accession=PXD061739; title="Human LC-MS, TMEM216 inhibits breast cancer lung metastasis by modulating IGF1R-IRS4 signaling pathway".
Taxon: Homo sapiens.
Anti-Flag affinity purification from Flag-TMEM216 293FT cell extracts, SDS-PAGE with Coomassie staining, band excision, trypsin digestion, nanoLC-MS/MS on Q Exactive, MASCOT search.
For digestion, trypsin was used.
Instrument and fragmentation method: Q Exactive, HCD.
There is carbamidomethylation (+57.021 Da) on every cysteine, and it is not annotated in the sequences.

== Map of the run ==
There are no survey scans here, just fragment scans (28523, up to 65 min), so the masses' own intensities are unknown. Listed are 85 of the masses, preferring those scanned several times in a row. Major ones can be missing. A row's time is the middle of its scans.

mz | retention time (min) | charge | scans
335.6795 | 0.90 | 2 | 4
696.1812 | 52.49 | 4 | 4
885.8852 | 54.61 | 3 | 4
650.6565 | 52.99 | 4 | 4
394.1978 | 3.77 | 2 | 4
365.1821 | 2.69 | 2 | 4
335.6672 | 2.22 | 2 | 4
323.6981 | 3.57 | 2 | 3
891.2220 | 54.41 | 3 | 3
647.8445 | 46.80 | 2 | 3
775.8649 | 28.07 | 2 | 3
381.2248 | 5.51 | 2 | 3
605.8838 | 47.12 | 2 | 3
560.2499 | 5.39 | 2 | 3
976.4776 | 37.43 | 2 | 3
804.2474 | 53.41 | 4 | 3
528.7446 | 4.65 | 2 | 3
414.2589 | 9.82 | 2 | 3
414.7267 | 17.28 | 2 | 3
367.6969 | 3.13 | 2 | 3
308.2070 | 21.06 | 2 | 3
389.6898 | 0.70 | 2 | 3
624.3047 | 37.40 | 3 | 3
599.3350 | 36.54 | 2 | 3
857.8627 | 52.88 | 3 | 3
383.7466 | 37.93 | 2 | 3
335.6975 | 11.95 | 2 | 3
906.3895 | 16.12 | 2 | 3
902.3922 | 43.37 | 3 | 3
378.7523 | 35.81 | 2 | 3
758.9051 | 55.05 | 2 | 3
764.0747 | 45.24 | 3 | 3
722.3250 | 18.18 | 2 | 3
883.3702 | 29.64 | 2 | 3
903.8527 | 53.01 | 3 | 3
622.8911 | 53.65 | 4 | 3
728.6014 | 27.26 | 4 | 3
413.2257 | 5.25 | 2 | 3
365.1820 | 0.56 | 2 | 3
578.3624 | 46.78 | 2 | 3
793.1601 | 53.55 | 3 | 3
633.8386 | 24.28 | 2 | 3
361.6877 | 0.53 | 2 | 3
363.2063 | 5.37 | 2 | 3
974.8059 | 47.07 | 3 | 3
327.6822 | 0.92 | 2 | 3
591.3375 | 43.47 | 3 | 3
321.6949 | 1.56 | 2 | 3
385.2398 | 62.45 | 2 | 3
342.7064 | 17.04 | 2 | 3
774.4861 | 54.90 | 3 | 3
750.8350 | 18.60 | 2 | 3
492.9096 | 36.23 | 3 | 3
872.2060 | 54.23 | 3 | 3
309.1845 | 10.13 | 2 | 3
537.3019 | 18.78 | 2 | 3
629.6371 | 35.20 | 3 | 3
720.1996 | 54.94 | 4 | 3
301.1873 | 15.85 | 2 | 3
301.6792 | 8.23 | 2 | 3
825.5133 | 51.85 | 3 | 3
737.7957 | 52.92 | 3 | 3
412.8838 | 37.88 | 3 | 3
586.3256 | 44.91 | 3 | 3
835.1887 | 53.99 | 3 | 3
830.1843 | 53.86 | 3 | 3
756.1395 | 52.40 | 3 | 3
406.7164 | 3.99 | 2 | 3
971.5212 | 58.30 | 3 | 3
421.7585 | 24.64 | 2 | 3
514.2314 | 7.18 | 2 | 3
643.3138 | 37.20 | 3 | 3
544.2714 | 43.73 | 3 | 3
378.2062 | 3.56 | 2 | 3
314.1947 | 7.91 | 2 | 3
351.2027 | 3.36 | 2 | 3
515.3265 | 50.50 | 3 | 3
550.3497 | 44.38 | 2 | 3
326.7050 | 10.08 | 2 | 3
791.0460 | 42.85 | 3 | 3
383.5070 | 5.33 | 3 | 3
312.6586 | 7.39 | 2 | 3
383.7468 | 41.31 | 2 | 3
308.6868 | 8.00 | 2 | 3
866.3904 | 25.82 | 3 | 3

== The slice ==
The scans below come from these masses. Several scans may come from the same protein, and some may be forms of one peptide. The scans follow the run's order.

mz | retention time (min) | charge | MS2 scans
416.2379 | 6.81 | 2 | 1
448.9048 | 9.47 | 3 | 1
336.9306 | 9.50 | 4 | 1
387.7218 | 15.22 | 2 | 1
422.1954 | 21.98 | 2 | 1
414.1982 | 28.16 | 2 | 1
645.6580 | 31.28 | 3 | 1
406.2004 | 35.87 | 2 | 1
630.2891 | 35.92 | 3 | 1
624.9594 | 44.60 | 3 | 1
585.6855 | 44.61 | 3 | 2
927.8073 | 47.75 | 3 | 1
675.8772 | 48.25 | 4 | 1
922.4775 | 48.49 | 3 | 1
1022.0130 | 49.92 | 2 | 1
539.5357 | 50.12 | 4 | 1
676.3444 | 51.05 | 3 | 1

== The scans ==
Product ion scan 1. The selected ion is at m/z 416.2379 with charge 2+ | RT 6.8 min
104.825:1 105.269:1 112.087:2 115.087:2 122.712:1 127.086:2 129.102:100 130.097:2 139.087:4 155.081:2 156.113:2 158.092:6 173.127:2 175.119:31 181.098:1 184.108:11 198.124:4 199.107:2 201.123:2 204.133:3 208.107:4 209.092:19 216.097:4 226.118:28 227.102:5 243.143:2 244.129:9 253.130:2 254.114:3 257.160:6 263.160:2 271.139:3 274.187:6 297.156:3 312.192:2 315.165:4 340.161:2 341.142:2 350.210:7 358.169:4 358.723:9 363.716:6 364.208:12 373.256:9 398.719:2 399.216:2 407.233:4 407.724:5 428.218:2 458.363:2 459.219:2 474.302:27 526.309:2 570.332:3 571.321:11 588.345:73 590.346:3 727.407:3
Interpreted peaks: imm. R-NH3 = 112.09 | y_1-NH3+ = 158.09 | int(TV-CO) = 173.13 | y_1+ = 175.12 | int(TV) = 201.12 | int(NT) = 216.10 | b_2-H2O+ = 226.12 | b_2-NH3+ = 227.10 | int(KN) = 243.14 | b_2+ = 244.13 | y_2-NH3+ = 257.16 | y_2+ = 274.19 | int(NTV-H2O) = 297.16 | int(NTV) = 315.17 | b_3-H2O+ = 340.16 | b_3-NH3+ = 341.14 | y_6-NH3++ = 350.21 | b_3+ = 358.17 | y_6++ = 358.72 | y_3+ = 373.26 | precursor-H2O++ = 407.23 | precursor-NH3++ = 407.72 | b_4+ = 459.22 | y_4+ = 474.30 | y_5-H2O+ = 570.33 | y_5-NH3+ = 571.32 | y_5+ = 588.35
Candidates:
  DKNTVVR - near certain

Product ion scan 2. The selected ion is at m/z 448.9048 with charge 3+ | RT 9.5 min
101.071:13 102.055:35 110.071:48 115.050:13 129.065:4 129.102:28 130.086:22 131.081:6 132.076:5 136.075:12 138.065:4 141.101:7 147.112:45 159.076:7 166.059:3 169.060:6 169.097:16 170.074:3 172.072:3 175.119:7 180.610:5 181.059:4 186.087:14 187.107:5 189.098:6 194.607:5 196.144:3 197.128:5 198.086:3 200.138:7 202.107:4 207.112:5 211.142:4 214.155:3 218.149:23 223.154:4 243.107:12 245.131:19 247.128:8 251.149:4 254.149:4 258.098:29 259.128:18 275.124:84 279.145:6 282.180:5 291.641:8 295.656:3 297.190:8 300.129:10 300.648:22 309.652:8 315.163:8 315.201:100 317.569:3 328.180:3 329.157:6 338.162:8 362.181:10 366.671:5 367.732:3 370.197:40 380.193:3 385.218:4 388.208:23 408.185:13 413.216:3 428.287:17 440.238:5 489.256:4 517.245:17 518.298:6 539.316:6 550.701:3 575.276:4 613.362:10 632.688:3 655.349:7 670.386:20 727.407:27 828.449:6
Interpreted peaks: imm. Q = 101.07 | imm. E = 102.06 | imm. H = 110.07 | int(GG) = 115.05 | y_1-H2O+ = 129.10 | y_1-NH3+ = 130.09 | int(TG-CO) = 131.08 | b_2++ = 138.07 | int(PA-CO) = 141.10 | y_1+ = 147.11 | int(TG) = 159.08 | int(PA) = 169.10 | int(GGG) = 172.07 | int(GQ) = 186.09 | b_3++ = 194.61 | y_2-H2O+ = 200.14 | int(LP) = 211.14 | y_2+ = 218.15 | int(HI-CO) = 223.15 | int(GGQ) = 243.11 | a_2+ = 247.13 | int(HI) = 251.15 | b_4++ = 259.13 | b_2+ = 275.12 | int(LPA) = 282.18 | y_3-H2O+ = 297.19 | int(GGGQ) = 300.13 | b_5-H2O++ = 300.65 | b_5++ = 309.65 | y_3+ = 315.20 | b_6-H2O++ = 329.16 | b_6++ = 338.16 | int(HIE-H2O) = 362.18 | b_7++ = 366.67 | b_3-H2O+ = 370.20 | int(HIE) = 380.19 | b_3+ = 388.21 | y_4+ = 428.29 | a_4+ = 489.26 | b_4+ = 517.25 | y_5-NH3+ = 539.32 | y_6+ = 613.36 | y_7+ = 670.39 | y_8+ = 727.41 | y_9+ = 828.45
Candidates:
  HHIETGGGQLPAK - near certain

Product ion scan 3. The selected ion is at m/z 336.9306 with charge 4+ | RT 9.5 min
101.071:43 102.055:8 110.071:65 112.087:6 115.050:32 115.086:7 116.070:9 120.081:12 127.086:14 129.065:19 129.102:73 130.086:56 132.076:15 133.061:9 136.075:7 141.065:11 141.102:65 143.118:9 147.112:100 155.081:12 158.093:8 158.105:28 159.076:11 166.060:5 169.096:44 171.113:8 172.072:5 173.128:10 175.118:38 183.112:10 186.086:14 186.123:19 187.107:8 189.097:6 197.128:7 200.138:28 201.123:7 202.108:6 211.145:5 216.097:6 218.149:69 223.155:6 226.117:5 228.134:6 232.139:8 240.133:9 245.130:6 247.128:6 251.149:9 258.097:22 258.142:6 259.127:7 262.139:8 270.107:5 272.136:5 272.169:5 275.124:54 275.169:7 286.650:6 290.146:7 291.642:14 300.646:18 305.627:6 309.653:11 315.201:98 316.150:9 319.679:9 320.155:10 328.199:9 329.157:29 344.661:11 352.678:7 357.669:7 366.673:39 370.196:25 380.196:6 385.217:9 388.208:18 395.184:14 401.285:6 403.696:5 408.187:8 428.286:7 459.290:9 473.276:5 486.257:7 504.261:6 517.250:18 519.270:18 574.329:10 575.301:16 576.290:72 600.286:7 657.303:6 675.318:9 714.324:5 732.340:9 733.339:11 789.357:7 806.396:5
The same neutral mass as scan 2, at another charge and at about the same time. The peaks in common include scan 2's b_4+, b_4++, b_5++, b_7++, y_1+, y_2+, y_3+ and y_4+.
Interpreted peaks: imm. Q = 101.07 | imm. E = 102.06 | imm. H = 110.07 | int(GG) = 115.05 | y_1-H2O+ = 129.10 | y_1-NH3+ = 130.09 | int(TG-H2O) = 141.07 | int(PA-CO) = 141.10 | y_1+ = 147.11 | int(GQ-CO) = 158.09 | y_3++ = 158.11 | int(TG) = 159.08 | int(PA) = 169.10 | int(GGG) = 172.07 | int(GQ) = 186.09 | y_2-H2O+ = 200.14 | y_2-NH3+ = 201.12 | int(LP) = 211.15 | int(TGG) = 216.10 | y_2+ = 218.15 | int(HI-CO) = 223.16 | a_2+ = 247.13 | int(HI) = 251.15 | b_4++ = 259.13 | b_2+ = 275.12 | b_5-H2O++ = 300.65 | b_5++ = 309.65 | y_3+ = 315.20 | b_6-H2O++ = 329.16 | b_7-H2O++ = 357.67 | b_7++ = 366.67 | b_3-H2O+ = 370.20 | b_3+ = 388.21 | b_8++ = 395.18 | y_4+ = 428.29 | b_4+ = 517.25 | b_5-H2O+ = 600.29 | b_6-H2O+ = 657.30 | b_6+ = 675.32 | b_7-H2O+ = 714.32 | b_7+ = 732.34 | b_8+ = 789.36
Candidates:
  HHIETGGGQLPAK - near certain

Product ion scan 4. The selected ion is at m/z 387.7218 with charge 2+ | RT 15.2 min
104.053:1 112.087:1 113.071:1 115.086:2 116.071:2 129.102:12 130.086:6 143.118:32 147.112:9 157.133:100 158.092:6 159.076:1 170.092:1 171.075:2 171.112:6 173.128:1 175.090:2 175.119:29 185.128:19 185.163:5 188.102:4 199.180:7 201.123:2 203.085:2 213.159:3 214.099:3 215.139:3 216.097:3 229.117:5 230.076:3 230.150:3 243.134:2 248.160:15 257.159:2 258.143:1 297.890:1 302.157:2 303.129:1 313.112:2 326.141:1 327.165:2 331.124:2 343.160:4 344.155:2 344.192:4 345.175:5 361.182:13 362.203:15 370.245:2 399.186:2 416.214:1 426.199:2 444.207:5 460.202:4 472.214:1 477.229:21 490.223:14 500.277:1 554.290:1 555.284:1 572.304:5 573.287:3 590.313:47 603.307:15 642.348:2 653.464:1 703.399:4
Interpreted peaks: y_1-H2O+ = 129.10 | y_1-NH3+ = 130.09 | y_1+ = 147.11 | a_2+ = 157.13 | b_2+ = 185.13 | int(NT-CO) = 188.10 | int(LD-CO) = 201.12 | int(NT) = 216.10 | int(LD) = 229.12 | int(DN) = 230.08 | y_2-H2O+ = 230.15 | y_2+ = 248.16 | int(DNT-H2O) = 313.11 | int(DNT) = 331.12 | int(LDN) = 343.16 | y_3-H2O+ = 344.19 | y_3-NH3+ = 345.18 | y_3+ = 362.20 | int(LDNT) = 444.21 | y_4-NH3+ = 460.20 | y_4+ = 477.23 | y_5-H2O+ = 572.30 | y_5-NH3+ = 573.29 | y_5+ = 590.31 | y_6+ = 703.40
Candidates:
  ALLDNTK - near certain

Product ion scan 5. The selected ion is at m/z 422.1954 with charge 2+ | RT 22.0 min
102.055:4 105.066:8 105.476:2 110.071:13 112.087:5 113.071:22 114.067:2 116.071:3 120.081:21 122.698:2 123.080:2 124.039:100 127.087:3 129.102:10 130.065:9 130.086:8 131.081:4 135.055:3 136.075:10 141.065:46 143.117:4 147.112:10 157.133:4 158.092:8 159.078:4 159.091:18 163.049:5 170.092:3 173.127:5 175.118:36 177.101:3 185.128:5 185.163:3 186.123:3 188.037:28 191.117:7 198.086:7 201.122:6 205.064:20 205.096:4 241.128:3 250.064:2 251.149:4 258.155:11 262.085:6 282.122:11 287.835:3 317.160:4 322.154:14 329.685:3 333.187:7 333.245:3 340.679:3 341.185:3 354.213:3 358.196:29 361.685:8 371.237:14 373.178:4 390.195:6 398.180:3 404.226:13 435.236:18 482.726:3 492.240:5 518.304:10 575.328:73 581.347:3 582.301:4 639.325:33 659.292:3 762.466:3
Interpreted peaks: imm. R-NH3 = 112.09 | imm. F = 120.08 | b_2-CH4SO+ = 141.07 | y_1-NH3+ = 158.09 | y_1+ = 175.12 | b_3-CH4SO+ = 198.09 | b_2+ = 205.06 | y_2-CH4SO+ = 258.16 | b_3+ = 262.09 | y_2+ = 322.15 | y_3-CH4SO+ = 371.24 | precursor-CH4SO++ = 390.20 | y_3+ = 435.24 | y_4-CH4SO+ = 518.30 | y_5-CH4SO+ = 575.33 | y_4+ = 582.30 | y_5+ = 639.33
Candidates:
  GM[+15.9949]GFLM[+15.9949]R - near certain

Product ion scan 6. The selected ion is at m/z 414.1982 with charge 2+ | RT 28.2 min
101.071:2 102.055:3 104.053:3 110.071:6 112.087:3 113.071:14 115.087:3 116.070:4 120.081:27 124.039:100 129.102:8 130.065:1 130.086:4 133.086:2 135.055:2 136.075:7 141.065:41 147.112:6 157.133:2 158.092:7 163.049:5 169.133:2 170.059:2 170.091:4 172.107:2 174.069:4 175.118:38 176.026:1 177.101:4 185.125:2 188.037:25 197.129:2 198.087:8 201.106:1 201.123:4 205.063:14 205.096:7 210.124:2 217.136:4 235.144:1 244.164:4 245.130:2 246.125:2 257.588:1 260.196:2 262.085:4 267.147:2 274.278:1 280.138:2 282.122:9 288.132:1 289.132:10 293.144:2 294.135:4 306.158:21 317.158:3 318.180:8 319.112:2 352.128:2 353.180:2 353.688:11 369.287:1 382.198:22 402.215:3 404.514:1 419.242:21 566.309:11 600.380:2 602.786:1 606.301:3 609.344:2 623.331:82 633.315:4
Compared with scan 5, the neutral mass is about 15.99 Da lighter. Shared peaks include that scan's b_2+, b_3+ and y_1+. Shifted by that mass: scan 5's y_2+ to 306.16, y_3+ to 419.24, y_4+ to 566.31, y_5+ to 623.33.
Interpreted peaks: imm. M = 104.05 | imm. R-NH3 = 112.09 | imm. F = 120.08 | b_2-CH4SO+ = 141.07 | y_1-NH3+ = 158.09 | y_1+ = 175.12 | b_3-CH4SO+ = 198.09 | b_2+ = 205.06 | b_3+ = 262.09 | y_2-NH3+ = 289.13 | y_2+ = 306.16 | int(GFL) = 318.18 | int(M[+15.9949]GF) = 352.13 | precursor-CH4SO++ = 382.20 | y_3-NH3+ = 402.22 | y_3+ = 419.24 | y_4+ = 566.31 | y_5-NH3+ = 606.30 | y_5+ = 623.33
Candidates:
  GM[+15.9949]GFLMR - near certain

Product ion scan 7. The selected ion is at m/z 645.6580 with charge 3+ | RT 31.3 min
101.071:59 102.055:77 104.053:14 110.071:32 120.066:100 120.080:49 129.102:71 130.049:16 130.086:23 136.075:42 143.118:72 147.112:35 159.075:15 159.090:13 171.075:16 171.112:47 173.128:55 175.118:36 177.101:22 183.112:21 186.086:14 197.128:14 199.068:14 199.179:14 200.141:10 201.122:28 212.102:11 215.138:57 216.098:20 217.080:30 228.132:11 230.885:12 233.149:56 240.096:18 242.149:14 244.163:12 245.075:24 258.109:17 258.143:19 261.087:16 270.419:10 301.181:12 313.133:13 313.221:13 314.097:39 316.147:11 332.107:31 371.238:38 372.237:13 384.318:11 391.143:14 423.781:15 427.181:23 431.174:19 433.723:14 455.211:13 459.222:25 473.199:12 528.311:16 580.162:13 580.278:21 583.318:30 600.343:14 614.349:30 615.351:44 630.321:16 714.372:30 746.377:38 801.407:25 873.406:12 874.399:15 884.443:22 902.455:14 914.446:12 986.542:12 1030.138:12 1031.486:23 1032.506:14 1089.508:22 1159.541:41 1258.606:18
Interpreted peaks: imm. Q = 101.07 | y_1-H2O+ = 102.06 | y_1+ = 120.07 | y_2-H2O+ = 215.14 | y_2+ = 233.15 | b_3+ = 313.22 | int(DDT-H2O) = 314.10 | int(DDT) = 332.11 | int(VDDT) = 431.17 | b_5+ = 528.31 | b_11++ = 580.28 | b_7+ = 714.37 | b_8+ = 801.41 | b_9-H2O+ = 884.44 | b_9+ = 902.46 | b_10+ = 1031.49 | b_11+ = 1159.54 | b_12+ = 1258.61
Candidates:
  KLASQADSTEQVDDTILT - near certain

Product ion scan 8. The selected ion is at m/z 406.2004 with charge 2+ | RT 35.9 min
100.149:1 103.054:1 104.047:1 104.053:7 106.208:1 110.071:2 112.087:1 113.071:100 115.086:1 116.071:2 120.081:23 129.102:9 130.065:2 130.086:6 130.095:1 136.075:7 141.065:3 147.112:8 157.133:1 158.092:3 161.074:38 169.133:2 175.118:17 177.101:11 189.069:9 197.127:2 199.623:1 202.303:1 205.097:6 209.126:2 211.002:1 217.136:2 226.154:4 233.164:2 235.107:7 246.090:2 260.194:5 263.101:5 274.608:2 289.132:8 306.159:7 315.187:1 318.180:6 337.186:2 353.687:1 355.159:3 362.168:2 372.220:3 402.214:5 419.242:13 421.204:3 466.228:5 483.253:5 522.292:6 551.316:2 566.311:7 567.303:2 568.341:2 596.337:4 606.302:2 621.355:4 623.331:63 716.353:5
Compared with scan 6, this peptide measures about 16.00 Da lighter. Shared peaks include that scan's y_1+, y_2+, y_3+, y_4+ and y_5+. Shifted by that mass: scan 6's b_2+ to 189.07, b_3+ to 246.09.
Interpreted peaks: imm. M = 104.05 | imm. R-NH3 = 112.09 | imm. F = 120.08 | y_1-NH3+ = 158.09 | a_2+ = 161.07 | y_1+ = 175.12 | int(GF-CO) = 177.10 | b_2+ = 189.07 | int(GF) = 205.10 | b_3+ = 246.09 | y_2-NH3+ = 289.13 | y_2+ = 306.16 | int(GFL) = 318.18 | y_3-NH3+ = 402.21 | y_3+ = 419.24 | y_4+ = 566.31 | y_5-NH3+ = 606.30 | y_5+ = 623.33
Candidates:
  GMGFLMR - near certain

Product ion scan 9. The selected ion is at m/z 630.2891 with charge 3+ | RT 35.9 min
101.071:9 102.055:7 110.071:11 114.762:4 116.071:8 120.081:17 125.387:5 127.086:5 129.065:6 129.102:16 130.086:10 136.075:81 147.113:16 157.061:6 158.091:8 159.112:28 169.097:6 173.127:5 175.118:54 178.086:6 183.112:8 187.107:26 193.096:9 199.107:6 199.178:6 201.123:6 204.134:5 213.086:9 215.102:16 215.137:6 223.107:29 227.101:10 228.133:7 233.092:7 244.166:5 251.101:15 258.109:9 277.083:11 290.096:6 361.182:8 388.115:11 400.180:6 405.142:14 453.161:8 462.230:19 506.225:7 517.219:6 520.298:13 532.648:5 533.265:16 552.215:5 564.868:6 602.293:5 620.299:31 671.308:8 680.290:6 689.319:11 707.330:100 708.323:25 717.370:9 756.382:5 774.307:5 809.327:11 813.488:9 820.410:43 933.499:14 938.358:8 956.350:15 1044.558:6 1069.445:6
Interpreted peaks: imm. Q = 101.07 | imm. E = 102.06 | imm. Y = 136.08 | y_1-NH3+ = 158.09 | int(LS-CO) = 173.13 | y_1+ = 175.12 | int(LS-H2O) = 183.11 | int(DV-CO) = 187.11 | int(LS) = 201.12 | int(DV) = 215.10 | a_2+ = 223.11 | int(VQ) = 228.13 | b_2-H2O+ = 233.09 | b_2+ = 251.10 | int(QE) = 258.11 | int(EM[+15.9949]) = 277.08 | int(SSD) = 290.10 | y_3+ = 361.18 | int(QEM[+15.9949]) = 405.14 | b_4+ = 453.16 | y_4+ = 462.23 | y_5+ = 533.27 | y_6-H2O+ = 602.29 | y_6+ = 620.30 | b_6+ = 680.29 | y_7-H2O+ = 689.32 | y_7+ = 707.33 | b_7+ = 809.33 | y_8+ = 820.41 | y_9+ = 933.50 | b_8-H2O+ = 938.36 | b_8+ = 956.35 | b_9+ = 1069.45
Candidates:
  YSSDVQEM[+15.9949]ILSSATADR - near certain

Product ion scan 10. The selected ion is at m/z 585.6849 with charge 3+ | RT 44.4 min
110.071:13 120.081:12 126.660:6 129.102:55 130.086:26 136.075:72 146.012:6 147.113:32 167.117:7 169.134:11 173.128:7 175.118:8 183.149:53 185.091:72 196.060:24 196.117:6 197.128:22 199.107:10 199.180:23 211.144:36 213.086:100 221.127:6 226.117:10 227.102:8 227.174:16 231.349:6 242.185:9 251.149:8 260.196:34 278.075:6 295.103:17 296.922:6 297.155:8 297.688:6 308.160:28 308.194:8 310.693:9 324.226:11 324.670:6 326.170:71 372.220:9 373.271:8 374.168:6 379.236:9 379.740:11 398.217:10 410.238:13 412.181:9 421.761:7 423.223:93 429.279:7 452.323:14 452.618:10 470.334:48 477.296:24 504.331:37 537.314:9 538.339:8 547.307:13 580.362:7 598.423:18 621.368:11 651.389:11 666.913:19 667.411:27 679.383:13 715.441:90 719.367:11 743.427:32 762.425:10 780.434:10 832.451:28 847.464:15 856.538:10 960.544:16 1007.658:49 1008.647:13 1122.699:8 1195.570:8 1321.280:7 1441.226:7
Interpreted peaks: y_1-H2O+ = 129.10 | y_1-NH3+ = 130.09 | y_1+ = 147.11 | int(PL-CO) = 183.15 | a_2+ = 185.09 | int(IL-CO) = 199.18 | int(PL) = 211.14 | b_2+ = 213.09 | int(PQ) = 226.12 | int(IL) = 227.17 | y_2-H2O+ = 242.19 | y_2+ = 260.20 | int(PQA) = 297.16 | b_3-H2O+ = 308.16 | int(PLP) = 308.19 | int(PIL) = 324.23 | b_3+ = 326.17 | int(PQAI) = 410.24 | int(DPQA) = 412.18 | b_4+ = 423.22 | y_4-H2O+ = 452.32 | y_4+ = 470.33 | y_13+++ = 477.30 | y_9++ = 504.33 | y_5+ = 598.42 | y_12++ = 666.91 | y_12++ M+1 = 667.41 | y_13++ = 715.44 | y_9+ = 1007.66
Candidates:
  DPLPPLDPQAIKPILK - near certain
Likely interfering peptide: IHFPLATYAPVISAEK [z=3] - b_2+ = 251.15 | b_3+ = 398.22 | y_5+ = 547.31 | y_7+ = 743.43 | b_7+ = 780.43

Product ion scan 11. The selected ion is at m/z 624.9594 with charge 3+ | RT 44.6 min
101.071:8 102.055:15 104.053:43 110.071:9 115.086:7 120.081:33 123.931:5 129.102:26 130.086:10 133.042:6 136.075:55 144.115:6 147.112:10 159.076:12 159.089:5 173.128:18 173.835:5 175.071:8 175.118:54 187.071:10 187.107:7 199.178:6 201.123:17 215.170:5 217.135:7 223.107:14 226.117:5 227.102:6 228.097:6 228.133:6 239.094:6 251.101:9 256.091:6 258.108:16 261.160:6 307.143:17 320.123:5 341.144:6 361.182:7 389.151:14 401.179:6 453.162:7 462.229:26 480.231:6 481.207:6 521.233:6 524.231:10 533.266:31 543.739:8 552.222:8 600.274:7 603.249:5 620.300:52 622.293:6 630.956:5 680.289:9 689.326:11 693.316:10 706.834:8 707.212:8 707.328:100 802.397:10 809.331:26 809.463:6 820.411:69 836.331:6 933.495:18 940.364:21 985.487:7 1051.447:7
Compared with scan 9, the neutral mass is about 15.99 Da lighter. Shared peaks include that scan's y_1+, y_3+, y_4+, y_5+, y_6+, y_7+, y_8+ and y_9+. Moved by the same mass: that scan's b_8+ to 940.36.
Interpreted peaks: imm. Q = 101.07 | imm. E = 102.06 | imm. M = 104.05 | imm. Y = 136.08 | int(SA) = 159.08 | int(LS-CO) = 173.13 | int(SS) = 175.07 | y_1+ = 175.12 | int(AD) = 187.07 | int(LS) = 201.12 | a_2+ = 223.11 | int(VQ) = 228.13 | b_2+ = 251.10 | int(QE) = 258.11 | b_3-H2O+ = 320.12 | y_3+ = 361.18 | b_4+ = 453.16 | y_4+ = 462.23 | a_5+ = 524.23 | y_5+ = 533.27 | b_5+ = 552.22 | y_6+ = 620.30 | b_6+ = 680.29 | y_7+ = 707.33 | y_8-H2O+ = 802.40 | b_7+ = 809.33 | y_8+ = 820.41 | y_9+ = 933.50 | b_8+ = 940.36
Candidates:
  YSSDVQEMILSSATADR - near certain

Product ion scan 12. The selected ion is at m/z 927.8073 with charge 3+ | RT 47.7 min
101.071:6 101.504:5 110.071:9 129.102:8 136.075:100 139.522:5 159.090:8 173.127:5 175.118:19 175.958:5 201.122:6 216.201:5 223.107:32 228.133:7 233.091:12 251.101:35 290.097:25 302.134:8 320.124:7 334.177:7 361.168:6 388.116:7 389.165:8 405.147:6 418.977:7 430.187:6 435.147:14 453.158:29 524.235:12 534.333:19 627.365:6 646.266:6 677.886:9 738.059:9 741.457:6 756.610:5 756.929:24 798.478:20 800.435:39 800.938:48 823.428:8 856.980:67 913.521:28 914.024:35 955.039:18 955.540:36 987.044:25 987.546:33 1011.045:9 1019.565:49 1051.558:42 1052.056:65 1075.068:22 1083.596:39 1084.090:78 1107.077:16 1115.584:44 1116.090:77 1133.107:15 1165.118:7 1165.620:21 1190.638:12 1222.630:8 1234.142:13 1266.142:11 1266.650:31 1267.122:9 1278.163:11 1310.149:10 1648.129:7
Against scan 9, this peptide measures about 892.55 Da heavier. Recurring here: that scan's b_2+, b_4+ and y_1+.
Interpreted peaks: imm. Q = 101.07 | imm. Y = 136.08 | int(LS-CO) = 173.13 | y_1+ = 175.12 | int(LS) = 201.12 | a_2+ = 223.11 | int(VQ) = 228.13 | b_2-H2O+ = 233.09 | b_2+ = 251.10 | int(SSD) = 290.10 | int(SDV) = 302.13 | b_3-H2O+ = 320.12 | int(SSDV) = 389.17 | int(SDVQ) = 430.19 | b_4-H2O+ = 435.15 | b_4+ = 453.16 | y_10++ = 534.33 | y_12++ = 627.37 | y_13++ = 677.89 | y_15++ = 756.93 | y_8+ = 798.48 | y_16++ = 800.44 | y_16++ M+1 = 800.94 | y_17++ = 856.98 | y_18++ = 913.52 | y_18++ M+1 = 914.02 | y_19-CH4SO++ = 955.04 | y_19-CH4SO++ M+1 = 955.54 | y_19++ = 987.04 | y_19++ M+1 = 987.55 | y_20-CH4SO++ = 1019.57 | y_20++ = 1051.56 | y_20++ M+1 = 1052.06 | y_21-CH4SO++ = 1083.60 | y_21-CH4SO++ M+1 = 1084.09 | y_21-NH3++ = 1107.08 | y_21++ = 1115.58 | y_21++ M+1 = 1116.09 | y_22++ = 1165.12 | y_23-CH4SO++ = 1190.64 | y_23++ = 1222.63 | y_24++ = 1266.14 | y_24++ M+1 = 1266.65
Candidates:
  YSSDVQEM[+15.9949]ILSSATADRIPIAVSGVR - near certain

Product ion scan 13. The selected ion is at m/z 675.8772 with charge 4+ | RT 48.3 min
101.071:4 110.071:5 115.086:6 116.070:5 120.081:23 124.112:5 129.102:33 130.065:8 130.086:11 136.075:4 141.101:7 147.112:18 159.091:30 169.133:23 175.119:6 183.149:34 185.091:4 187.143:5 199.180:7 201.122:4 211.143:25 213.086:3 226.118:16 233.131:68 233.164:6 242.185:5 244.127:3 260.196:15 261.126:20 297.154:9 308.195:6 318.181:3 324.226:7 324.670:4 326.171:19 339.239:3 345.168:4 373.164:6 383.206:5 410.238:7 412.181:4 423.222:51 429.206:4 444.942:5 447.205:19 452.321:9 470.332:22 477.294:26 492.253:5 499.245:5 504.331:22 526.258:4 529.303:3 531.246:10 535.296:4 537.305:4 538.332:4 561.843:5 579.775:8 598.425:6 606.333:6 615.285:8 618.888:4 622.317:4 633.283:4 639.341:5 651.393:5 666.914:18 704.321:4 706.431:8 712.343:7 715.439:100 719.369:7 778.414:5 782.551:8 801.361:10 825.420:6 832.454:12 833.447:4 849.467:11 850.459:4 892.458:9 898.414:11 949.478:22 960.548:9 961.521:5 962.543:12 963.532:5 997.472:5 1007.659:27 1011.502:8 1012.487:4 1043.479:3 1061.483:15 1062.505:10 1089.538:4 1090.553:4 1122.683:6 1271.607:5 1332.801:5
Against scan 10, this peptide measures about 945.45 Da heavier. Recurring here: that scan's y_2+, y_4+, y_5+, y_9+, y_9++, y_12++, y_13++ and y_13+++. Shifted by that mass: scan 10's b_3+ to 1271.61 (b_10+ here).
Interpreted peaks: imm. Q = 101.07 | y_1-H2O+ = 129.10 | y_1-NH3+ = 130.09 | y_1+ = 147.11 | imm. W = 159.09 | int(PL-CO) = 183.15 | int(DP-CO) = 185.09 | y_3++ = 187.14 | int(PL) = 211.14 | int(DP) = 213.09 | int(PQ) = 226.12 | a_2+ = 233.13 | y_2-H2O+ = 242.19 | int(KD) = 244.13 | y_2+ = 260.20 | b_2+ = 261.13 | int(PQA) = 297.15 | int(PLP) = 308.20 | int(PIL) = 324.23 | int(DPL) = 326.17 | int(IKP) = 339.24 | int(WW-CO) = 345.17 | int(WW) = 373.16 | b_3-CH4SO+ = 383.21 | int(PQAI) = 410.24 | int(DPQA) = 412.18 | int(DPLP) = 423.22 | int(ANKD) = 429.21 | y_12+++ = 444.94 | b_3+ = 447.21 | y_4-H2O+ = 452.32 | y_4+ = 470.33 | y_13+++ = 477.29 | y_9++ = 504.33 | b_8++ = 531.25 | int(PQAIK) = 538.33 | y_10++ = 561.84 | b_9++ = 579.78 | y_5+ = 598.43 | int(PLDPQA) = 622.32 | b_4+ = 633.28 | y_12++ = 666.91 | b_5+ = 704.32 | y_13-H2O++ = 706.43 | y_13++ = 715.44 | y_7+ = 782.55 | y_9+ = 1007.66 | b_8-H2O+ = 1043.48 | b_8+ = 1061.48 | y_10+ = 1122.68 | b_10+ = 1271.61
Candidates:
  M[+15.9949]IWWANKDPLPPLDPQAIKPILK - near certain

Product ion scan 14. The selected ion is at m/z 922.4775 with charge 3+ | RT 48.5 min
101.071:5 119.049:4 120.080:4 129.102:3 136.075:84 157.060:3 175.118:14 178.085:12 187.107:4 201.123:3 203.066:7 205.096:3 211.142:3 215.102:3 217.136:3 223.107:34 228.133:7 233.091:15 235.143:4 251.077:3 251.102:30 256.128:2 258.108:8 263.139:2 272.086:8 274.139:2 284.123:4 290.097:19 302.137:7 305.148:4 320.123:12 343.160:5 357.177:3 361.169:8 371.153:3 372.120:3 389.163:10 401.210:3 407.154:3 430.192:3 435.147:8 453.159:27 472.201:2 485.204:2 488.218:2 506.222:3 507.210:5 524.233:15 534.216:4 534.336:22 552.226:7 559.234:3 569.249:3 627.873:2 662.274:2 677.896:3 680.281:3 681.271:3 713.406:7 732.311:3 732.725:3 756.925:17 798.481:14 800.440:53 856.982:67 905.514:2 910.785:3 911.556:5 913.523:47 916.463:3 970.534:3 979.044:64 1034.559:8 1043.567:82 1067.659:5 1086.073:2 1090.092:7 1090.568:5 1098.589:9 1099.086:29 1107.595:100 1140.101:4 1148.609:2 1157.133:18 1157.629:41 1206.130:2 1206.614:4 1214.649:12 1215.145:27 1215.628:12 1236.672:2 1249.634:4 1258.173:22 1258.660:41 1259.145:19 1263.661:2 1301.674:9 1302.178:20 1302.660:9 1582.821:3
Against scan 12, this peptide measures about 15.99 Da lighter. Recurring here: that scan's y_1+, y_8+, y_10++, y_13++, y_15++, y_16++, y_17++ and y_18++. Shifted by that mass, divided by the ion's charge: scan 12's y_19++ to 979.04, y_20++ to 1043.57, y_21++ to 1107.60, y_22++ to 1157.13, y_23++ to 1214.65.
Interpreted peaks: imm. Q = 101.07 | imm. Y = 136.08 | y_1+ = 175.12 | int(VS) = 187.11 | int(LS) = 201.12 | int(SD) = 203.07 | int(IP) = 211.14 | int(DV) = 215.10 | a_2+ = 223.11 | int(VQ) = 228.13 | b_2-H2O+ = 233.09 | b_2+ = 251.10 | int(QE) = 258.11 | int(SSD-H2O) = 272.09 | int(SSD) = 290.10 | b_3-H2O+ = 320.12 | int(DVQ) = 343.16 | int(VQE) = 357.18 | int(SSDV) = 389.16 | y_4-NH3+ = 401.21 | int(SDVQ) = 430.19 | b_4-H2O+ = 435.15 | b_4+ = 453.16 | int(DVQE) = 472.20 | int(VQEM) = 488.22 | a_5+ = 524.23 | b_5-H2O+ = 534.22 | y_10++ = 534.34 | b_5+ = 552.23 | b_6-H2O+ = 662.27 | y_13++ = 677.90 | b_6+ = 680.28 | y_14++ = 713.41 | y_15++ = 756.93 | y_8+ = 798.48 | y_16++ = 800.44 | y_17++ = 856.98 | y_9+ = 911.56 | y_18++ = 913.52 | precursor-H2O+++ = 916.46 | y_19-NH3++ = 970.53 | y_19++ = 979.04 | y_20-H2O++ = 1034.56 | y_20++ = 1043.57 | y_10+ = 1067.66 | y_21-H2O++ = 1098.59 | y_21-NH3++ = 1099.09 | y_21++ = 1107.60 | y_22-NH3++ = 1148.61 | y_22++ = 1157.13 | y_22++ M+1 = 1157.63 | y_23-NH3++ = 1206.13 | y_23++ = 1214.65 | y_23++ M+1 = 1215.15 | y_24-NH3++ = 1249.63 | y_25++ = 1301.67 | y_25++ M+1 = 1302.18
Candidates:
  YSSDVQEMILSSATADRIPIAVSGVR - near certain

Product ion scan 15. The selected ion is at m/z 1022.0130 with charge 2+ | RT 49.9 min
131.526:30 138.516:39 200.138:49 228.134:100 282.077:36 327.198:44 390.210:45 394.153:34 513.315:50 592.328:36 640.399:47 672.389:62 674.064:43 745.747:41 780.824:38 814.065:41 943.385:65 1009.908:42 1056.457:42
Interpreted peaks: a_2+ = 200.14 | b_2+ = 228.13 | b_3+ = 327.20 | y_3+ = 390.21 | b_6+ = 640.40 | y_8+ = 943.39 | y_9+ = 1056.46
Candidates:
  NIVSLLLSM[+15.9949]LGHDEDNTR - very likely

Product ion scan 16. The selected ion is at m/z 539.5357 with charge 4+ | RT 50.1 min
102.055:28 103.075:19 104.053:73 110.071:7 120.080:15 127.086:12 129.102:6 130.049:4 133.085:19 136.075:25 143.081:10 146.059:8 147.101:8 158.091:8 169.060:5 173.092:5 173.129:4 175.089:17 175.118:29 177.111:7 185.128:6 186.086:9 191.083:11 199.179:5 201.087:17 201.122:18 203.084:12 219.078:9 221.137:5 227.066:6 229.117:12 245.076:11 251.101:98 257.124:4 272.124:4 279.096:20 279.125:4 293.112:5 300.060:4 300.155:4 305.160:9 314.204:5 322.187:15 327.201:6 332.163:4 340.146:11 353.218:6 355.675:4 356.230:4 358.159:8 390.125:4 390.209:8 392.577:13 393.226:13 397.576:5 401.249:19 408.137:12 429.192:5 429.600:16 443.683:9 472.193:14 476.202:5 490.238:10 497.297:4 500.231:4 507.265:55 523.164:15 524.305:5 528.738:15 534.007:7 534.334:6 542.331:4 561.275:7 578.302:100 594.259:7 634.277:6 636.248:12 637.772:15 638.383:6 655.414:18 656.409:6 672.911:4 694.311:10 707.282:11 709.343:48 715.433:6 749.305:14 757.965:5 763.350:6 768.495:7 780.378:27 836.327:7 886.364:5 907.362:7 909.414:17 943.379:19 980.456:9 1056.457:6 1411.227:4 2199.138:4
Compared with scan 15, the neutral mass is about 112.10 Da heavier. Recurring here: scan 15's y_3+, y_8+ and y_9+.
Interpreted peaks: imm. E = 102.06 | imm. M = 104.05 | imm. H = 110.07 | y_1-NH3+ = 158.09 | y_1+ = 175.12 | int(SLL) = 314.20 | int(NIV) = 327.20 | int(LSM) = 332.16 | b_3+ = 356.23 | y_3+ = 390.21 | y_7++ = 443.68 | y_8++ = 472.19 | y_9++ = 528.74 | b_5+ = 542.33 | y_10++ = 594.26 | y_5+ = 634.28 | y_11++ = 637.77 | b_6-NH3+ = 638.38 | b_6+ = 655.41 | y_12++ = 694.31 | y_6+ = 749.31 | b_7+ = 768.50 | y_7+ = 886.36 | y_8+ = 943.38 | y_9+ = 1056.46
Candidates:
  KNIVSLLLSMLGHDEDNTR - near certain

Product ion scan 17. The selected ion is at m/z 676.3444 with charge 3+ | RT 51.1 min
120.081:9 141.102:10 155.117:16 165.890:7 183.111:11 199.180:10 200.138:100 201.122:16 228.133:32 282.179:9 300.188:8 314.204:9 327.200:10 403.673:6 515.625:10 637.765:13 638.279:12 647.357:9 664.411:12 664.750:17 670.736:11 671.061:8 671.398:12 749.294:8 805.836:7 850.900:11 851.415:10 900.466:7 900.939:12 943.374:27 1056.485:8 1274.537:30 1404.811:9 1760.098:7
Relative to scan 15, this peptide measures about 16.00 Da lighter. Shared peaks include that scan's b_2+, b_3+ and y_8+.
Interpreted peaks: int(SL-H2O) = 183.11 | a_2+ = 200.14 | int(SL) = 201.12 | b_2+ = 228.13 | int(IVS-H2O) = 282.18 | int(IVS) = 300.19 | int(SLL) = 314.20 | b_3+ = 327.20 | y_11++ = 637.77 | y_6+ = 749.29 | y_15++ = 850.90 | y_16++ = 900.47 | y_8+ = 943.37 | y_9+ = 1056.49 | y_11+ = 1274.54
Candidates:
  NIVSLLLSMLGHDEDNTR - very likely

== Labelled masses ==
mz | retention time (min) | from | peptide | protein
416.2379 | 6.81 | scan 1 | DKNTVVR | GCN1
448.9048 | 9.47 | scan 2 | HHIETGGGQLPAK | GCN1
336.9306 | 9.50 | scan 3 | HHIETGGGQLPAK | GCN1
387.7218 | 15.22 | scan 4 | ALLDNTK | GCN1
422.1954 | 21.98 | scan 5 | GM[+15.9949]GFLM[+15.9949]R | GCN1
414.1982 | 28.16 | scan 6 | GM[+15.9949]GFLMR | GCN1
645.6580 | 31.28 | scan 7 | KLASQADSTEQVDDTILT | GCN1
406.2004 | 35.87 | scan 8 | GMGFLMR | GCN1
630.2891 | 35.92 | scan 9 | YSSDVQEM[+15.9949]ILSSATADR | GCN1
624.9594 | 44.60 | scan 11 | YSSDVQEMILSSATADR | GCN1
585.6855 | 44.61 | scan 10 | DPLPPLDPQAIKPILK | GCN1
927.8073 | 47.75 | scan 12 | YSSDVQEM[+15.9949]ILSSATADRIPIAVSGVR | GCN1
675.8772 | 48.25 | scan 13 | M[+15.9949]IWWANKDPLPPLDPQAIKPILK | GCN1
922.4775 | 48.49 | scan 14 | YSSDVQEMILSSATADRIPIAVSGVR | GCN1
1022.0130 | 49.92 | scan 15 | NIVSLLLSM[+15.9949]LGHDEDNTR | GCN1
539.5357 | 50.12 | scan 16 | KNIVSLLLSMLGHDEDNTR | GCN1
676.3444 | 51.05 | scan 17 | NIVSLLLSMLGHDEDNTR | GCN1

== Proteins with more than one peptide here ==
- Scans 1, 2, 3, 4, 5, 6, 7, 8, 9, 10, 11, 12, 13, 14, 15, 16 and 17: 11 peptides of Stalled ribosome sensor GCN1 (GCN1, Q92616). These scans cover residues 2425-2443, 2505-2550, 2573-2609 and 2654-2671 of its 2671 residues.